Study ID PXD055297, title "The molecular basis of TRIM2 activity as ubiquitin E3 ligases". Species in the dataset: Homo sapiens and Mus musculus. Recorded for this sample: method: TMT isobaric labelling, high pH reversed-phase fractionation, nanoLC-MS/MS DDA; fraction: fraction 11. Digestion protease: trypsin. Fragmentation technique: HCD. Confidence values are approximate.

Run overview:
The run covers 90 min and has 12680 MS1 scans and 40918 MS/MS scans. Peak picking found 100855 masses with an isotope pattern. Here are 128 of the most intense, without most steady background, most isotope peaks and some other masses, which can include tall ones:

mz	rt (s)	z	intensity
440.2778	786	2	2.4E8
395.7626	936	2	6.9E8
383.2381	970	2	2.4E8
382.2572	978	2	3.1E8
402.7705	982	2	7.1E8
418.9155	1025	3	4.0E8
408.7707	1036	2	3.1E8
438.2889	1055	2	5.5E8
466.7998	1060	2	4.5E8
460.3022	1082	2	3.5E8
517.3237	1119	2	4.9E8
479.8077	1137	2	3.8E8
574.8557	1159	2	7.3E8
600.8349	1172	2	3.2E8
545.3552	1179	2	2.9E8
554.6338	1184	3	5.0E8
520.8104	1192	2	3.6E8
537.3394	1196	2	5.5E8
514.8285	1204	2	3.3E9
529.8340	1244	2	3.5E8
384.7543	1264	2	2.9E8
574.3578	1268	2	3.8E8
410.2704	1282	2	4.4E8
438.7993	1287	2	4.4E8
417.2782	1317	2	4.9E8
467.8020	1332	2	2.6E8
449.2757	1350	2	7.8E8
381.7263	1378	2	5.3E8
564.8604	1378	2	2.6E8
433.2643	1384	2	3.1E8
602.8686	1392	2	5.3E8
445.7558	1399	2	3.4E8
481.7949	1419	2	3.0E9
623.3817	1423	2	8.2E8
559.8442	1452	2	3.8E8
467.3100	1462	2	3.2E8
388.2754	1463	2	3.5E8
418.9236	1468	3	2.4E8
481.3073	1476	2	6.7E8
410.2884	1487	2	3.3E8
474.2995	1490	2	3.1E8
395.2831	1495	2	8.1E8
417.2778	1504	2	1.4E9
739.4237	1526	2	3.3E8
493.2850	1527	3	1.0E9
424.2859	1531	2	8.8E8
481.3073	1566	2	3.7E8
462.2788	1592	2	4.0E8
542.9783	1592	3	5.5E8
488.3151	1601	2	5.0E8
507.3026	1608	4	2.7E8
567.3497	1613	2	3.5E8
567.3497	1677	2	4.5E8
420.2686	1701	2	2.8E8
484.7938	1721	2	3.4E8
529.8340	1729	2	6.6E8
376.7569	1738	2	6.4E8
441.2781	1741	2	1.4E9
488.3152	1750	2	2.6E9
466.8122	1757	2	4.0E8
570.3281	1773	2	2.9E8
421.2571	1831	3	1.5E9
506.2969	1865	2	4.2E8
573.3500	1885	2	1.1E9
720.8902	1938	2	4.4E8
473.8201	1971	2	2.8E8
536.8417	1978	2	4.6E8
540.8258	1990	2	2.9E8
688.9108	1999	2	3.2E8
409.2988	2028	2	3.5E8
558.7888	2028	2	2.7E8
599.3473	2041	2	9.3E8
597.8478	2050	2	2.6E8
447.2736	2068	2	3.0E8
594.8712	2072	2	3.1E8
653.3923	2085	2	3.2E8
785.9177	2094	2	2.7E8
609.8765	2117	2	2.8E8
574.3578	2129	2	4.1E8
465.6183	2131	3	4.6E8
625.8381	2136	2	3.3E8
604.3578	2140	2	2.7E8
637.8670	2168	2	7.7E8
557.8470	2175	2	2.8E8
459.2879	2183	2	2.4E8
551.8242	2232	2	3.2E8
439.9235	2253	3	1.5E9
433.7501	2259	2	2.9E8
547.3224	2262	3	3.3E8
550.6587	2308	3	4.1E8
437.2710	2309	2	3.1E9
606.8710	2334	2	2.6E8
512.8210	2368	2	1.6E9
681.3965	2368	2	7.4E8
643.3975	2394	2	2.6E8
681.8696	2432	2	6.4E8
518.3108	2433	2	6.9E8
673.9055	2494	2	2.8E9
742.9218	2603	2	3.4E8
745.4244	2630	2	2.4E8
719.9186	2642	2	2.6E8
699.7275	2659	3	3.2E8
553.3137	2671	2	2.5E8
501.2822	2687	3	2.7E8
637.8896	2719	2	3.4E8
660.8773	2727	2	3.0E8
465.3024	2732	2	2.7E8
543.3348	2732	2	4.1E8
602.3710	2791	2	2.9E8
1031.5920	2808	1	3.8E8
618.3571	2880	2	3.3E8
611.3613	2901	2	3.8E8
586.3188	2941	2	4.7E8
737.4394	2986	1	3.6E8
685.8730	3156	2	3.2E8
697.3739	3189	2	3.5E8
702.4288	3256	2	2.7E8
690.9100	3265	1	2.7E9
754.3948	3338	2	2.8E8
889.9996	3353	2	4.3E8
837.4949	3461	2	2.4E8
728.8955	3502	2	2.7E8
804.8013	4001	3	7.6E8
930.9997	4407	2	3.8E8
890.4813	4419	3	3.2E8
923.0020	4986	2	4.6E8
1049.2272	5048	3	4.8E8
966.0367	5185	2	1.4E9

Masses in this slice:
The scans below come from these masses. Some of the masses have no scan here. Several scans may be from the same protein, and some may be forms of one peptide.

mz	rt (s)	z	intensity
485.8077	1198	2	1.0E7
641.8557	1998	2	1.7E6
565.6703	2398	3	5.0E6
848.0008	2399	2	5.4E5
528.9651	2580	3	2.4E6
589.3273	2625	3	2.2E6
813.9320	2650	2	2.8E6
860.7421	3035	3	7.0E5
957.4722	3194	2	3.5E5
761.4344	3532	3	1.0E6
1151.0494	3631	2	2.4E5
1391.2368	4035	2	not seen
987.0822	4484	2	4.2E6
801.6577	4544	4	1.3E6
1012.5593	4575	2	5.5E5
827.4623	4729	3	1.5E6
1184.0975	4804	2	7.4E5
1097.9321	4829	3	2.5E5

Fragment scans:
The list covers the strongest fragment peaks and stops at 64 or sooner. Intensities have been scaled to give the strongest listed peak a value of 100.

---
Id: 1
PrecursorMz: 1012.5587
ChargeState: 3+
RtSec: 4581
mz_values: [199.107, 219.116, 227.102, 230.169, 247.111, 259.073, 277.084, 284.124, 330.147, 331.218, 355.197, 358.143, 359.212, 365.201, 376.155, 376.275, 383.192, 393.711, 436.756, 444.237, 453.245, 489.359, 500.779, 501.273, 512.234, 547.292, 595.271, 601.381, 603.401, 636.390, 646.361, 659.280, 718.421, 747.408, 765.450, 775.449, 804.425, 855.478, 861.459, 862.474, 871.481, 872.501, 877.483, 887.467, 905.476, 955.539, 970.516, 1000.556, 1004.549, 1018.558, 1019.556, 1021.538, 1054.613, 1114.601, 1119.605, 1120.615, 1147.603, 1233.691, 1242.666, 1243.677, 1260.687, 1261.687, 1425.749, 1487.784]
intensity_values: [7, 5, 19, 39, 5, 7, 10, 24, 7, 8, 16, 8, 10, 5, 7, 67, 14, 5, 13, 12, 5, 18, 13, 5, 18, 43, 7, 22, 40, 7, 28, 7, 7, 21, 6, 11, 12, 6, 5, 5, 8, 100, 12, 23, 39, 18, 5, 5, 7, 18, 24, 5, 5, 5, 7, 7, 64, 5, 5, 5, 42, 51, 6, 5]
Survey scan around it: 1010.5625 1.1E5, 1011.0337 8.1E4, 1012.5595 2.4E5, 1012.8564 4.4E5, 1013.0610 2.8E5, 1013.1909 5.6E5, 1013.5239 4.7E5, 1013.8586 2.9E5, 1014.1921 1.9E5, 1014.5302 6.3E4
First choice: no reliable match

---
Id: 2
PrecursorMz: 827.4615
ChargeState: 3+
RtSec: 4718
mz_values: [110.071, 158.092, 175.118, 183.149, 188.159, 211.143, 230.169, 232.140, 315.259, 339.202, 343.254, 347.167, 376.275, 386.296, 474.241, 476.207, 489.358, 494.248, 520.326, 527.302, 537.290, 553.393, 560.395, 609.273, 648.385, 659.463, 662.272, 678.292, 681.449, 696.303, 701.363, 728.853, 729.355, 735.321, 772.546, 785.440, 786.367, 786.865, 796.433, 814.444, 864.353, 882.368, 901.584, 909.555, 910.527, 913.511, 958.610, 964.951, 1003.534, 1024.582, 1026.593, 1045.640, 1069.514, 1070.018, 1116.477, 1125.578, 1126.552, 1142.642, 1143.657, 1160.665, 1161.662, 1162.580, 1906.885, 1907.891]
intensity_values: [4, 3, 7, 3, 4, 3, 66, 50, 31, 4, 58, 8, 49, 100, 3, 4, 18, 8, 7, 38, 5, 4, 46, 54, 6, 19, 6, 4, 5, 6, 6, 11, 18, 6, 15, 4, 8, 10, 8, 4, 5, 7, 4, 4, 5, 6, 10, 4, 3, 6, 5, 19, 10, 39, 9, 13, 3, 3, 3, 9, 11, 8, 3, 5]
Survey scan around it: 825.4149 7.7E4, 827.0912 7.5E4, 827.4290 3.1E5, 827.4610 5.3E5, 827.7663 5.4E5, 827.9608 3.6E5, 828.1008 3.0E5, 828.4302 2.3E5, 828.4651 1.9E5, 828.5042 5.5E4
First choice: [TMT6plex]-EDVQLVLLQADELHQGSK[TMT6plex]
Conf.: fairly high, 90%
Could also be: none close
Peak assignments: 110.071 -> imm(H); 230.169 -> whole tag; 376.275 -> y(1); 474.241 -> b(2); 520.326 -> y(3); 648.385 -> y(4); 701.363 -> b(4); 785.440 -> y(5); 796.433 -> b(5)-H2O; 814.444 -> b(5); 913.511 -> b(6); 1026.593 -> b(7)

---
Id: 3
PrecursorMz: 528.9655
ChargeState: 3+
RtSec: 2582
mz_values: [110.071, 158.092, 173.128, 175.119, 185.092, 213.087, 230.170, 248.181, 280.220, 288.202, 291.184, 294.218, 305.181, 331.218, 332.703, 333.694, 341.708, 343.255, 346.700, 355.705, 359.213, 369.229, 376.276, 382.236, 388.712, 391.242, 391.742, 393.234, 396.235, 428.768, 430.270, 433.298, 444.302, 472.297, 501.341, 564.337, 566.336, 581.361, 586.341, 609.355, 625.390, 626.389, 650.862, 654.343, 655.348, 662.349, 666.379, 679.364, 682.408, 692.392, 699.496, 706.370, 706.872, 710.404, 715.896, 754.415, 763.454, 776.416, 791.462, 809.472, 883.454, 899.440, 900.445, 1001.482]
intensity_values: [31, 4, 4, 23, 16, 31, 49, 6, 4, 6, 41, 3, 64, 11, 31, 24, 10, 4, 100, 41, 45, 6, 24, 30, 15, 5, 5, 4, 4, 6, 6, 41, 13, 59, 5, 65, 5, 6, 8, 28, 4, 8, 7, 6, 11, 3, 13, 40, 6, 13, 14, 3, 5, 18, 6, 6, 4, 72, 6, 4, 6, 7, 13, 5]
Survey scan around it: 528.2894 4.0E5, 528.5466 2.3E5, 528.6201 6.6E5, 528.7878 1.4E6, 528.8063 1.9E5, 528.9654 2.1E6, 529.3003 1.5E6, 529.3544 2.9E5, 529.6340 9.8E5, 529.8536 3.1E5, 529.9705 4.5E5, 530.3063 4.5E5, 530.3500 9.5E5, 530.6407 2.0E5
First choice: [TMT6plex]-EIHTVPDMGK[TMT6plex]
Conf.: high, 99%
Could also be: none close
Peak assignments: 110.071 -> imm(H); 185.092 -> internal PD-CO; 213.087 -> internal PD; 230.170 -> whole tag; 305.181 -> b(3)²⁺; 331.218 -> a(1); 346.700 -> b(4)-H2O²⁺; 355.705 -> b(4)²⁺; 359.213 -> b(1); 376.276 -> y(1); 388.712 -> y(5)²⁺; 396.235 -> b(5)-H2O²⁺; 433.298 -> y(2); 444.302 -> a(2); 472.297 -> b(2); 564.337 -> y(3); 581.361 -> a(3); 609.355 -> b(3); 679.364 -> y(4); 682.408 -> a(4); 692.392 -> b(4)-H2O; 710.404 -> b(4); 776.416 -> y(5); 791.462 -> b(5)-H2O; 809.472 -> b(5)

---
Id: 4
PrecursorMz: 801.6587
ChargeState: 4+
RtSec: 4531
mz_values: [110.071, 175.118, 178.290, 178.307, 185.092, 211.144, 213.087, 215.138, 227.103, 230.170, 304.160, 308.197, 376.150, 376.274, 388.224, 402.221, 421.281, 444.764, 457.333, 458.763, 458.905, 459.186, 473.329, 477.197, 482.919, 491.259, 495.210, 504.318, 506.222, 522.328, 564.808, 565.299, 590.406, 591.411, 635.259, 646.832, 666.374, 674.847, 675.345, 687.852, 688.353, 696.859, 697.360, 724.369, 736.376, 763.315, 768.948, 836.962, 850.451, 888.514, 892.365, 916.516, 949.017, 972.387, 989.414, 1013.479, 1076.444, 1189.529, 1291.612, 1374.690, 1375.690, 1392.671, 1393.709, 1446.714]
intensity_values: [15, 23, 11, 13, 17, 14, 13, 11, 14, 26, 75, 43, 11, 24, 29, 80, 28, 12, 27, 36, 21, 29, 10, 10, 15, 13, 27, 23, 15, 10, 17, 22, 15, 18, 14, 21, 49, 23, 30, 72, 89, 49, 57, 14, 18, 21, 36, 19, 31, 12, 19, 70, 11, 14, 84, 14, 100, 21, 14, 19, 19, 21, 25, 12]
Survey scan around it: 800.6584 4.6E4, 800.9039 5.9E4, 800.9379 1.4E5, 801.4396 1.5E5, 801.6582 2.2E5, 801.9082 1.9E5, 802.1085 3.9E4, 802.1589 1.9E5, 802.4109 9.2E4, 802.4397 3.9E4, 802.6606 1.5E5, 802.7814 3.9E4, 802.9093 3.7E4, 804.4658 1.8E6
First choice: [TMT6plex]-AHLDHIPDYTPPLLTTISPEQESDER
Conf.: high, 99%
Could also be: none close
Peak assignments: 110.071 -> imm(H); 175.118 -> y(1); 185.092 -> internal SP; 211.144 -> internal IP; 213.087 -> internal PD; 215.138 -> internal LT; 227.103 -> internal PE; 230.170 -> whole tag; 304.160 -> y(2); 308.197 -> internal PPL; 376.150 -> internal PDY; 402.221 -> b(5)²⁺; 421.281 -> internal PPLL; 458.763 -> b(6)²⁺; 477.197 -> internal PDYT; 495.210 -> y(8)²⁺; 506.222 -> y(4); 522.328 -> internal PPLLT; 564.808 -> b(8)²⁺; 635.259 -> y(5); 666.374 -> b(4); 687.852 -> b(10)-H2O²⁺; 688.353 -> b(10)-H2O²⁺ 13C; 696.859 -> b(10)²⁺; 697.360 -> b(10)²⁺ 13C; 736.376 -> b(11)-H2O²⁺; 763.315 -> y(6); 850.451 -> b(13)²⁺; 892.365 -> y(7); 916.516 -> b(6); 972.387 -> y(8)-NH3; 989.414 -> y(8); 1076.444 -> y(9); 1189.529 -> y(10); 1374.690 -> b(10)-H2O; 1375.690 -> b(10)-H2O 13C

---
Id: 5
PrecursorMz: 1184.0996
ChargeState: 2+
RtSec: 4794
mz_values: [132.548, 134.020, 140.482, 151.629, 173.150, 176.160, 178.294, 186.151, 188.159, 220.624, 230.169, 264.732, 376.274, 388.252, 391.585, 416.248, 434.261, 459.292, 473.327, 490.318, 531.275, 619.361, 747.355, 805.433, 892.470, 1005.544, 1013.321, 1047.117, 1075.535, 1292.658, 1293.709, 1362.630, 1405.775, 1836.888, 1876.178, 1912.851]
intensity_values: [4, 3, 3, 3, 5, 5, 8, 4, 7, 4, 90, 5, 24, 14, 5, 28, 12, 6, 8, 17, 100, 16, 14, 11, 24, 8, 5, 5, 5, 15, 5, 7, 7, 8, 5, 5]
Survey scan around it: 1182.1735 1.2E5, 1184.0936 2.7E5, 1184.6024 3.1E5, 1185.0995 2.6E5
First choice: [TMT6plex]-WN[Deamidated]TDNTLGTEISWENK[TMT6plex]
Conf.: high, 99%
Could also be: none close
Peak assignments: 230.169 -> whole tag; 376.274 -> y(1); 388.252 -> a(1); 416.248 -> b(1); 490.318 -> y(2); 531.275 -> b(2); 619.361 -> y(3); 747.355 -> b(4); 805.433 -> y(4); 892.470 -> y(5); 1005.544 -> y(6); 1075.535 -> b(7); 1292.658 -> y(9); 1362.630 -> b(10); 1405.775 -> y(10); 1836.888 -> y(14)

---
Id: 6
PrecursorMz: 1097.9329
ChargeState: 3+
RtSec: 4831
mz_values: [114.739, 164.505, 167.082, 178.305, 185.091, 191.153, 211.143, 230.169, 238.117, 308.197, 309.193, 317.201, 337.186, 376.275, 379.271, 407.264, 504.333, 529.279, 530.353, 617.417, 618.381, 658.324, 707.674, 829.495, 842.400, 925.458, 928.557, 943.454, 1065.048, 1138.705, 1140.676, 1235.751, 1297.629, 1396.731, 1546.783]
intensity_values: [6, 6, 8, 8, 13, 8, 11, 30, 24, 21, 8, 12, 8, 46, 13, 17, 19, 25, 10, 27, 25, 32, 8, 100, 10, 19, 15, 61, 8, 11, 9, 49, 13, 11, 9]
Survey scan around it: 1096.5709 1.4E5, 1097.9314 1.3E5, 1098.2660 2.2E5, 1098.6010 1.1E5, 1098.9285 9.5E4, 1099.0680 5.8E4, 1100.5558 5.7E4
First choice: [TMT6plex]-SPDEPSTPGTVVSSPSISTPPIVPDIQK[TMT6plex] at M+1
Conf.: high, 99%
Could also be: none close
Peak assignments: 167.082 -> internal PS-H2O; 185.091 -> internal PS; 211.143 -> internal PI; 230.169 -> whole tag; 308.197 -> internal PPI; 317.201 -> b(1); 376.275 -> y(1); 407.264 -> internal PPIV; 504.333 -> y(2); 529.279 -> b(3); 617.417 -> y(3); 618.381 -> y(9)²⁺; 658.324 -> b(4); 829.495 -> y(5); 842.400 -> b(6); 928.557 -> y(6); 943.454 -> b(7); 1138.705 -> y(8); 1235.751 -> y(9)

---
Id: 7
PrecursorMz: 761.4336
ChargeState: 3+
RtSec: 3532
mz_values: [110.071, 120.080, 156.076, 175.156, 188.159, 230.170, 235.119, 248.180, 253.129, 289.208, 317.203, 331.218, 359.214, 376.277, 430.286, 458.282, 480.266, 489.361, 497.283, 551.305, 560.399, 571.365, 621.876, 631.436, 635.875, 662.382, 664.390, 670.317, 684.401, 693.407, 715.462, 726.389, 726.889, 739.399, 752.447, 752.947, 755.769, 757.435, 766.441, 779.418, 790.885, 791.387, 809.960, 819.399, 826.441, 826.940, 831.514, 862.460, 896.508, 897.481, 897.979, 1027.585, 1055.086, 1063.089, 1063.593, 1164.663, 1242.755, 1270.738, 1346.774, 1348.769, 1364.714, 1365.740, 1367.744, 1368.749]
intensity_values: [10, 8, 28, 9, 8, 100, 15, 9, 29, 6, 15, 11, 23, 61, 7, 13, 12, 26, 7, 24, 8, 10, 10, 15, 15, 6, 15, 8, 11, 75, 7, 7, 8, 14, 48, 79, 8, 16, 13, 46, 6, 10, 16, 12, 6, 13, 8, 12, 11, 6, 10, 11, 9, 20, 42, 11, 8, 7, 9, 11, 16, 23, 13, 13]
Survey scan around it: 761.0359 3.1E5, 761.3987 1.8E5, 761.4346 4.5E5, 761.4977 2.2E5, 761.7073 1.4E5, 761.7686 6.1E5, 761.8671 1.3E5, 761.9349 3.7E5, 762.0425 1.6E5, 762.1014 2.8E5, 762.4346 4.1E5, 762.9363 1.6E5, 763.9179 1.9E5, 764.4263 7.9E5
First choice: [TMT6plex]-SYALN[Deamidated]GK[TMT6plex]EEAEAALK[TMT6plex]
Conf.: high, 99%
Could also be: none close
Peak assignments: 230.170 -> whole tag; 289.208 -> a(1); 317.203 -> b(1); 376.277 -> y(1); 480.266 -> b(2); 489.361 -> y(2); 551.305 -> b(3); 560.399 -> y(3); 631.436 -> y(4); 664.390 -> b(4); 726.389 -> b(9)²⁺; 726.889 -> b(9)²⁺ 13C; 752.447 -> y(10)²⁺; 752.947 -> y(10)²⁺ 13C; 755.769 -> precursor-NH3³⁺; 779.418 -> b(5); 809.960 -> y(11)²⁺; 826.441 -> b(11)²⁺; 831.514 -> y(6); 897.481 -> b(13)²⁺; 897.979 -> b(13)²⁺ 13C

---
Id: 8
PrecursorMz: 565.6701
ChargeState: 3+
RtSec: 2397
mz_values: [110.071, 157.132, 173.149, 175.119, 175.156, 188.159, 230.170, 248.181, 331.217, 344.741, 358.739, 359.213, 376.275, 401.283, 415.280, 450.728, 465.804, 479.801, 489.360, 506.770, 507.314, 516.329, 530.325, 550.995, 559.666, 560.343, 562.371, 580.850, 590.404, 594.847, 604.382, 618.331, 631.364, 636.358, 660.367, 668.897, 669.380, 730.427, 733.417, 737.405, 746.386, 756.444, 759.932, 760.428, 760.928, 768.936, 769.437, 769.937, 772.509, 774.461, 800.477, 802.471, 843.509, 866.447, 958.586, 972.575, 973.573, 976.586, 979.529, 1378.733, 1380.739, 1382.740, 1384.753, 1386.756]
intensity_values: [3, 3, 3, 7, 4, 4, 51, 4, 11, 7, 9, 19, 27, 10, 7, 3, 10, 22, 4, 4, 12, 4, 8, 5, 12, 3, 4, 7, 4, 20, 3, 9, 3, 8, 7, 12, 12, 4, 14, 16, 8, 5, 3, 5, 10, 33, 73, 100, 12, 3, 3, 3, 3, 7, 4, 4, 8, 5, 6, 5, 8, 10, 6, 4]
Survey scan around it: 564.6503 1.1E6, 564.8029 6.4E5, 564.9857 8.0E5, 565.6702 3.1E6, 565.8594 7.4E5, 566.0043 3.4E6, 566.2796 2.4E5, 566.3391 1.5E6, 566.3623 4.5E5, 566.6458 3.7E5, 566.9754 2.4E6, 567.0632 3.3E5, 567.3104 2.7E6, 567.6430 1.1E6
First choice: [TMT6plex]-EK[TMT6plex]LETEMK[TMT6plex]
Conf.: high, 99%
Could also be: none close
Peak assignments: 230.170 -> whole tag; 331.217 -> a(1); 358.739 -> b(2)²⁺; 359.213 -> b(1); 376.275 -> y(1); 415.280 -> b(3)²⁺; 479.801 -> b(4)²⁺; 507.314 -> y(2); 530.325 -> b(5)²⁺; 559.666 -> precursor-H2O³⁺; 594.847 -> b(6)²⁺; 636.358 -> y(3); 660.367 -> b(7)²⁺; 668.897 -> y(7)²⁺; 737.405 -> y(4); 866.447 -> y(5); 958.586 -> b(4); 979.529 -> y(6)
Likely also present: [TMT6plex]-TTAQVLIR, charge 2, m/z 565.86; its peaks: 175.119 -> y(1); 401.283 -> y(3); 631.364 -> b(4); 730.427 -> b(5); 843.509 -> b(6)

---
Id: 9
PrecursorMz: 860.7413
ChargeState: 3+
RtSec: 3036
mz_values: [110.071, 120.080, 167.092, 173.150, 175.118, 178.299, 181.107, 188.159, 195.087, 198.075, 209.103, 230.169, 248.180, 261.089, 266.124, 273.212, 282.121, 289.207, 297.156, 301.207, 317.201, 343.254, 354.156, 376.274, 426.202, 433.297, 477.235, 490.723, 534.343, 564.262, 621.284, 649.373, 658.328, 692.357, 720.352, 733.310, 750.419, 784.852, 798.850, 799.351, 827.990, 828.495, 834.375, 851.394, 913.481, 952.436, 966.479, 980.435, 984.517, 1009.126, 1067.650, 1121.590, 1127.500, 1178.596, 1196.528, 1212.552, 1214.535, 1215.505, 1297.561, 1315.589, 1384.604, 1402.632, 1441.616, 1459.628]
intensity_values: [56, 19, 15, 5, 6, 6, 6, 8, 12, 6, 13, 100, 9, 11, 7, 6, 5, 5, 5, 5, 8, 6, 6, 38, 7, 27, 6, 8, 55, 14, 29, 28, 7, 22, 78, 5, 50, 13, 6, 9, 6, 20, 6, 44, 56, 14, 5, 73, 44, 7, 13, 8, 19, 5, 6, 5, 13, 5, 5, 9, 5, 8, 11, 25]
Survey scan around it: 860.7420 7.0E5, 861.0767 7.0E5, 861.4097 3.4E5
First choice: [TMT6plex]-SC[Carbamidomethyl]SGVMEFSTSGHAYTDTGK[TMT6plex]
Conf.: high, 99%
Could also be: none close
Peak assignments: 110.071 -> imm(H); 120.080 -> imm(F); 167.092 -> internal GH-CO; 181.107 -> internal HA-CO; 195.087 -> internal GH; 209.103 -> internal HA; 230.169 -> whole tag; 261.089 -> internal ME; 266.124 -> internal GHA; 282.121 -> internal SGH; 289.207 -> a(1); 317.201 -> b(1); 376.274 -> y(1); 433.297 -> y(2); 477.235 -> b(2); 534.343 -> y(3); 564.262 -> b(3); 621.284 -> b(4); 649.373 -> y(4); 692.357 -> a(5); 720.352 -> b(5); 750.419 -> y(5); 798.850 -> b(13)²⁺; 799.351 -> b(13)²⁺ 13C; 834.375 -> b(14)²⁺; 851.394 -> b(6); 913.481 -> y(6); 952.436 -> a(7); 980.435 -> b(7); 984.517 -> y(7); 1127.500 -> b(8); 1178.596 -> y(9); 1196.528 -> b(9)-H2O; 1214.535 -> b(9); 1297.561 -> b(10)-H2O; 1315.589 -> b(10); 1384.604 -> b(11)-H2O; 1441.616 -> b(12)-H2O; 1459.628 -> b(12)

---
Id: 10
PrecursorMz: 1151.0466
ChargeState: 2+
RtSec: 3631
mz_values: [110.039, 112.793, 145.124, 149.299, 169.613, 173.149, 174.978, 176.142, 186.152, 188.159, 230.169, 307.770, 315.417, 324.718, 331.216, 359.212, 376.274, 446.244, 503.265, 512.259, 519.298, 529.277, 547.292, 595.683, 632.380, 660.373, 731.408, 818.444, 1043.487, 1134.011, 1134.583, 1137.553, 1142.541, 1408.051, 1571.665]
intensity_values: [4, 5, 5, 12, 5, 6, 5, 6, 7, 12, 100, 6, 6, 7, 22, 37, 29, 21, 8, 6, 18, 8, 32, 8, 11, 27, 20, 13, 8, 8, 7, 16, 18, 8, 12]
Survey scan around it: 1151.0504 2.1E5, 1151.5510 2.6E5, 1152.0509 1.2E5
First choice: unidentified

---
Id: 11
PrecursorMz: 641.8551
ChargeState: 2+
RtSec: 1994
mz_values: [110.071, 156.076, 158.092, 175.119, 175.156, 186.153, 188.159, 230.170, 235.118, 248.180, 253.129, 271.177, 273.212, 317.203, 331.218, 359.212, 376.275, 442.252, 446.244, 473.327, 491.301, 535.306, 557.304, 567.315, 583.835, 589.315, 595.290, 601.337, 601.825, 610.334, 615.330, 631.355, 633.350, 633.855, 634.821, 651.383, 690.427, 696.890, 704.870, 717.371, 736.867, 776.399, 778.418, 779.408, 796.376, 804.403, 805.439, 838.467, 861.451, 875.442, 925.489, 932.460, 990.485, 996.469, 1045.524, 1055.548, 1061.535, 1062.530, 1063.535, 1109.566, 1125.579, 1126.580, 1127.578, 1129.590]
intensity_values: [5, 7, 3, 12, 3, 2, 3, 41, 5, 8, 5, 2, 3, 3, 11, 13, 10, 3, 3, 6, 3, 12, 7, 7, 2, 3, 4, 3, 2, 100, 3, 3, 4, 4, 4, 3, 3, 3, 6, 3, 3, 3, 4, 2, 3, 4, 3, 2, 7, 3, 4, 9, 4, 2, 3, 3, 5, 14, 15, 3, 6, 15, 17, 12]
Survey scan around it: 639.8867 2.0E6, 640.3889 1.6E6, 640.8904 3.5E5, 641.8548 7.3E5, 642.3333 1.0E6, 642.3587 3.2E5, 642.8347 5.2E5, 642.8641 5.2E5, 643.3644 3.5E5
First choice: [TMT6plex]-ESWSSTK[TMT6plex]
Conf.: low, 40%
Could also be: none close
Peak assignments: 230.170 -> whole tag; 331.218 -> a(1); 359.212 -> b(1); 376.275 -> y(1); 446.244 -> b(2); 633.350 -> precursor-NH3²⁺; 633.855 -> precursor-NH3²⁺ 13C; 651.383 -> y(4)

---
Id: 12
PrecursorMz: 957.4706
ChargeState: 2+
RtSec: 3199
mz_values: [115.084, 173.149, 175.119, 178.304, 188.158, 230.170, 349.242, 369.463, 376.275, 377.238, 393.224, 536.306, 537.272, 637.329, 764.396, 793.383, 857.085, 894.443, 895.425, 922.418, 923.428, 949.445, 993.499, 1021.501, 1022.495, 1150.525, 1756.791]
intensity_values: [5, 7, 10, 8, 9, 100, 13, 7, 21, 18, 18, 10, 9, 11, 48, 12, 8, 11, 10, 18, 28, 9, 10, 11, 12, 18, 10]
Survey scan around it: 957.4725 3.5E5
First choice: [TMT6plex]-FC[Carbamidomethyl]QQEVEPMC[Carbamidomethyl]K[TMT6plex]
Conf.: high, 99%
Could also be: none close
Peak assignments: 230.170 -> whole tag; 349.242 -> a(1); 376.275 -> y(1); 377.238 -> b(1); 536.306 -> y(2); 537.272 -> b(2); 637.329 -> a(3); 764.396 -> y(4); 793.383 -> b(4); 922.418 -> b(5); 993.499 -> a(6); 1021.501 -> b(6); 1150.525 -> b(7)

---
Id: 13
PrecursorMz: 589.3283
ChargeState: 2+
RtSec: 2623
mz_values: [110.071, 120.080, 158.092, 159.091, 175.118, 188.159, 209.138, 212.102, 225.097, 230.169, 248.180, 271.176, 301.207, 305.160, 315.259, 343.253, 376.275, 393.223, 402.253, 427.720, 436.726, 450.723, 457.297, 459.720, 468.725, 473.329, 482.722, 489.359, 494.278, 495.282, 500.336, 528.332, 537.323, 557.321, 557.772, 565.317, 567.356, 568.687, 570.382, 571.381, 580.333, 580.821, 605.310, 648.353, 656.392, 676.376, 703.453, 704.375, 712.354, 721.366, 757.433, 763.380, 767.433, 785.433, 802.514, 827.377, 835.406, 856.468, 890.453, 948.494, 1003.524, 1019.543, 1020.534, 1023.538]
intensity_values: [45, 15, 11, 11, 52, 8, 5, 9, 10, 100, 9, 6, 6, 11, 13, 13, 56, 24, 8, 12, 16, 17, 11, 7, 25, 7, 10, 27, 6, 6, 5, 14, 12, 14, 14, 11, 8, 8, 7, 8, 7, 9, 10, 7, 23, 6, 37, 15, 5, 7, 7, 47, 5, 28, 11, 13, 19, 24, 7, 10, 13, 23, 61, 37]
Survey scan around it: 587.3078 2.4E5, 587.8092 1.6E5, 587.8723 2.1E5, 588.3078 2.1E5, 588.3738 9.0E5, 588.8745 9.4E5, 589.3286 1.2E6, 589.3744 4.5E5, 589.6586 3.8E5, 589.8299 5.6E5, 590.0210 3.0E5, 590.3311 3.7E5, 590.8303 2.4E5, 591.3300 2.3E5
First choice: [TMT6plex]-LNAQEAFR
Conf.: high, 99%
Could also be: none close
Peak assignments: 120.080 -> imm(F); 158.092 -> y(1)-NH3; 175.118 -> y(1); 230.169 -> whole tag; 305.160 -> y(2)-NH3; 315.259 -> a(1); 343.253 -> b(1); 393.223 -> y(3); 457.297 -> b(2); 500.336 -> a(3); 528.332 -> b(3); 580.821 -> precursor-NH3²⁺; 656.392 -> b(4); 721.366 -> y(6); 757.433 -> a(5); 767.433 -> b(5)-H2O; 785.433 -> b(5); 835.406 -> y(7); 856.468 -> b(6)

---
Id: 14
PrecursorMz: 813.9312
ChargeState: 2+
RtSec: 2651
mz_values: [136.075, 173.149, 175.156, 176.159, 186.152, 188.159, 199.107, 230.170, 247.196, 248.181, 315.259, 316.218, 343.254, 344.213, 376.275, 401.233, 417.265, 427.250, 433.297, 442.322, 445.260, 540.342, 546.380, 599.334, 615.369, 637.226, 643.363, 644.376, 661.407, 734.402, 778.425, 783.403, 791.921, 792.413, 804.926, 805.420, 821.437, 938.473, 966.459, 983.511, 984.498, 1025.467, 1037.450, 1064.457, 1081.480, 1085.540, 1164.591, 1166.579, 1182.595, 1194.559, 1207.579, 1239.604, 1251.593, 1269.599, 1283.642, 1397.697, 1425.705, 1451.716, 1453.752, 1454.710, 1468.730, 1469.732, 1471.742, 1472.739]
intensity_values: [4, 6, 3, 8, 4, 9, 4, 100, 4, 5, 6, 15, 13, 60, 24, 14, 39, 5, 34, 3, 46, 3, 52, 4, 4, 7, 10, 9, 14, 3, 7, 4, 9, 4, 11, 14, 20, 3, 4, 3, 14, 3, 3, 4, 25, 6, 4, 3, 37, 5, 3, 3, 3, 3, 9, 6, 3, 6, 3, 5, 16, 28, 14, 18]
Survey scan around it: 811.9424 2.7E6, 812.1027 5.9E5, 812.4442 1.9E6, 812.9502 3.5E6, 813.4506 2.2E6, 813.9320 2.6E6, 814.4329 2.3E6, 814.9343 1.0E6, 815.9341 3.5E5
First choice: [TMT6plex]-NTPTYC[Carbamidomethyl]DLGK[TMT6plex]
Conf.: high, 99%
Could also be: none close
Peak assignments: 136.075 -> imm(Y); 199.107 -> internal TP; 230.170 -> whole tag; 316.218 -> a(1); 344.213 -> b(1); 376.275 -> y(1); 417.265 -> a(2); 427.250 -> b(2)-H2O; 433.297 -> y(2); 445.260 -> b(2); 546.380 -> y(3); 615.369 -> a(4); 637.226 -> internal PTYC[Carbamidomethyl]D; 643.363 -> b(4); 644.376 -> y(4)-NH3; 661.407 -> y(4); 804.926 -> precursor-H2O²⁺; 805.420 -> precursor-NH3²⁺; 821.437 -> y(5); 966.459 -> b(6); 984.498 -> y(6); 1064.457 -> b(7)-NH3; 1081.480 -> b(7); 1085.540 -> y(7); 1164.591 -> y(8)-H2O; 1182.595 -> y(8); 1194.559 -> b(8); 1251.593 -> b(9); 1283.642 -> y(9)

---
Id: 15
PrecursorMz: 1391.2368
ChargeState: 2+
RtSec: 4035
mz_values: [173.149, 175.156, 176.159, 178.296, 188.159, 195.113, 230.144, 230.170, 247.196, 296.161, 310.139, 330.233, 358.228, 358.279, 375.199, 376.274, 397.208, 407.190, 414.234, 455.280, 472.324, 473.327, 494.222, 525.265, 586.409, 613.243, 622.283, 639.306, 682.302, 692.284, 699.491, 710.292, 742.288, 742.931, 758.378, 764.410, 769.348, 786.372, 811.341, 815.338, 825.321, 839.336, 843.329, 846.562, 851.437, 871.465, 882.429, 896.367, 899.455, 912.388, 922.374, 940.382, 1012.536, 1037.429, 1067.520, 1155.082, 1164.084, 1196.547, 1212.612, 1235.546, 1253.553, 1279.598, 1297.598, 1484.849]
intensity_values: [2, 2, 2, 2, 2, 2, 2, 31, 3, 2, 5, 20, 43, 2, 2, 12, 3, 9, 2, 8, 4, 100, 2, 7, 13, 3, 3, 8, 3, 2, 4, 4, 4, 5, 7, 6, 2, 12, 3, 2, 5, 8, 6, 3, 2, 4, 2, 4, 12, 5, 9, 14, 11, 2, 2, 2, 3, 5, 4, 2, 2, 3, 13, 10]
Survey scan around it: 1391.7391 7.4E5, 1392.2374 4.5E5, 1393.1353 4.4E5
First choice: [TMT6plex]-QPPPDSSEETPPTTQNFIIPK[TMT6plex]
Conf.: high, 99%
Could also be: none close
Peak assignments: 195.113 -> internal PP; 230.170 -> whole tag; 310.139 -> internal PPD; 330.233 -> a(1); 358.228 -> b(1); 375.199 -> internal NFI; 376.274 -> y(1); 397.208 -> internal TPPT; 407.190 -> internal PPPD; 455.280 -> b(2); 473.327 -> y(2); 494.222 -> internal PPPDS; 525.265 -> internal PPTTQ; 586.409 -> y(3); 613.243 -> internal PPDSSE; 639.306 -> internal PPTTQN; 699.491 -> y(4); 742.931 -> y(11)²⁺; 764.410 -> b(5); 846.562 -> y(5); 851.437 -> b(6); 1067.520 -> b(8); 1155.082 -> y(19)-H2O²⁺; 1164.084 -> y(19)²⁺; 1196.547 -> b(9); 1212.612 -> y(20)²⁺; 1279.598 -> b(10)-H2O; 1297.598 -> b(10); 1484.849 -> y(11)

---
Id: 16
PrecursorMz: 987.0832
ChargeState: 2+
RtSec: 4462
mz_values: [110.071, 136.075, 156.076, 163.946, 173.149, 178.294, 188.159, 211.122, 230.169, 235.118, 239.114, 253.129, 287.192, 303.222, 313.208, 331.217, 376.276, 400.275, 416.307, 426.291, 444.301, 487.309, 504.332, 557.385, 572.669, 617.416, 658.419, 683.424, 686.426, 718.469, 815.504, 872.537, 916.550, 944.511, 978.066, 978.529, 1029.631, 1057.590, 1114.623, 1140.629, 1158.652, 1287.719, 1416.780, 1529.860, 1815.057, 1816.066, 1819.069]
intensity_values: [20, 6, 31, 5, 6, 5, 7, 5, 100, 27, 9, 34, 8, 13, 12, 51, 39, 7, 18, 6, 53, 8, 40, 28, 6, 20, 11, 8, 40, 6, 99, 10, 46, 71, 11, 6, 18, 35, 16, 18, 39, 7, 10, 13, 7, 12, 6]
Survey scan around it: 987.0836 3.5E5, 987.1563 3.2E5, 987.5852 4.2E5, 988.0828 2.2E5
First choice: [TMT6plex]-TILEEEITPTIQK[TMT6plex]
Conf.: high, 99%
Could also be: none close
Peak assignments: 230.169 -> whole tag; 303.222 -> a(1); 331.217 -> b(1); 376.276 -> y(1); 416.307 -> a(2); 426.291 -> b(2)-H2O; 444.301 -> b(2); 487.309 -> y(2)-NH3; 504.332 -> y(2); 557.385 -> b(3); 617.416 -> y(3); 686.426 -> b(4); 718.469 -> y(4); 815.504 -> y(5); 916.550 -> y(6); 944.511 -> b(6); 978.066 -> precursor-H2O²⁺; 1029.631 -> y(7); 1057.590 -> b(7); 1140.629 -> b(8)-H2O; 1158.652 -> b(8); 1287.719 -> y(9); 1416.780 -> y(10); 1529.860 -> y(11)

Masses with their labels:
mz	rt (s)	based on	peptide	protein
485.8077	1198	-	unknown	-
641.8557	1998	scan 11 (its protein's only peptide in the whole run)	[TMT6plex]-ESWSSTK[TMT6plex] (only a guess)	Pcf11, if the peptide is right (rests on one peptide)
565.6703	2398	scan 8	[TMT6plex]-EK[TMT6plex]LETEMK[TMT6plex]	Smc2
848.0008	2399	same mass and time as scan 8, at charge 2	[TMT6plex]-EK[TMT6plex]LETEMK[TMT6plex]	Smc2
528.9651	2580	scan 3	[TMT6plex]-EIHTVPDMGK[TMT6plex]	Ptpa
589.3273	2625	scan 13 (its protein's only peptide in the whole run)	[TMT6plex]-LNAQEAFR	Itgb8 (rests on one peptide)
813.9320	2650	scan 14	[TMT6plex]-NTPTYC[Carbamidomethyl]DLGK[TMT6plex]	Vdac3
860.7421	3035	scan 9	[TMT6plex]-SC[Carbamidomethyl]SGVMEFSTSGHAYTDTGK[TMT6plex]	a variant or close relative of Vdac3
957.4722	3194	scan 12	[TMT6plex]-FC[Carbamidomethyl]QQEVEPMC[Carbamidomethyl]K[TMT6plex]	Otub1
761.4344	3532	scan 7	[TMT6plex]-SYALN[Deamidated]GK[TMT6plex]EEAEAALK[TMT6plex]	Rmdn3
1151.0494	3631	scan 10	unknown	-
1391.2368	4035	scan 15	[TMT6plex]-QPPPDSSEETPPTTQNFIIPK[TMT6plex]	Ptpa
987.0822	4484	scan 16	[TMT6plex]-TILEEEITPTIQK[TMT6plex]	Smc2
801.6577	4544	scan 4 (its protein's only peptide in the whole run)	[TMT6plex]-AHLDHIPDYTPPLLTTISPEQESDER	Clasrp (rests on one peptide)
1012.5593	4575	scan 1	unknown	-
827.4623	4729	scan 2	[TMT6plex]-EDVQLVLLQADELHQGSK[TMT6plex]	Rmdn3
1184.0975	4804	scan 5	[TMT6plex]-WN[Deamidated]TDNTLGTEISWENK[TMT6plex]	Vdac3
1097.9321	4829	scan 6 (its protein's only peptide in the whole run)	[TMT6plex]-SPDEPSTPGTVVSSPSISTPPIVPDIQK[TMT6plex] at M+1	Pcf11 (rests on one peptide)

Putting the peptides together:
- Scans 2 and 7: 2 peptides of Regulator of microtubule dynamics protein 3 (Rmdn3, Q3UJU9). These scans cover residues 237-254 and 300-314 of its 470 residues.
- Scans 3 and 15: 2 peptides of Serine/threonine-protein phosphatase 2A activator (Ptpa, P58389). These scans cover residues 7-27 and 29-38 of its 323 residues.
- Scans 5, 9 and 14: 3 peptides of Non-selective voltage-gated ion channel VDAC3 (Vdac3, Q60931) or of its close relatives.
- Scans 8 and 16: 2 peptides of Structural maintenance of chromosomes protein 2 (Smc2, Q8CG48). These scans cover residues 197-209 and 459-466 of its 1191 residues.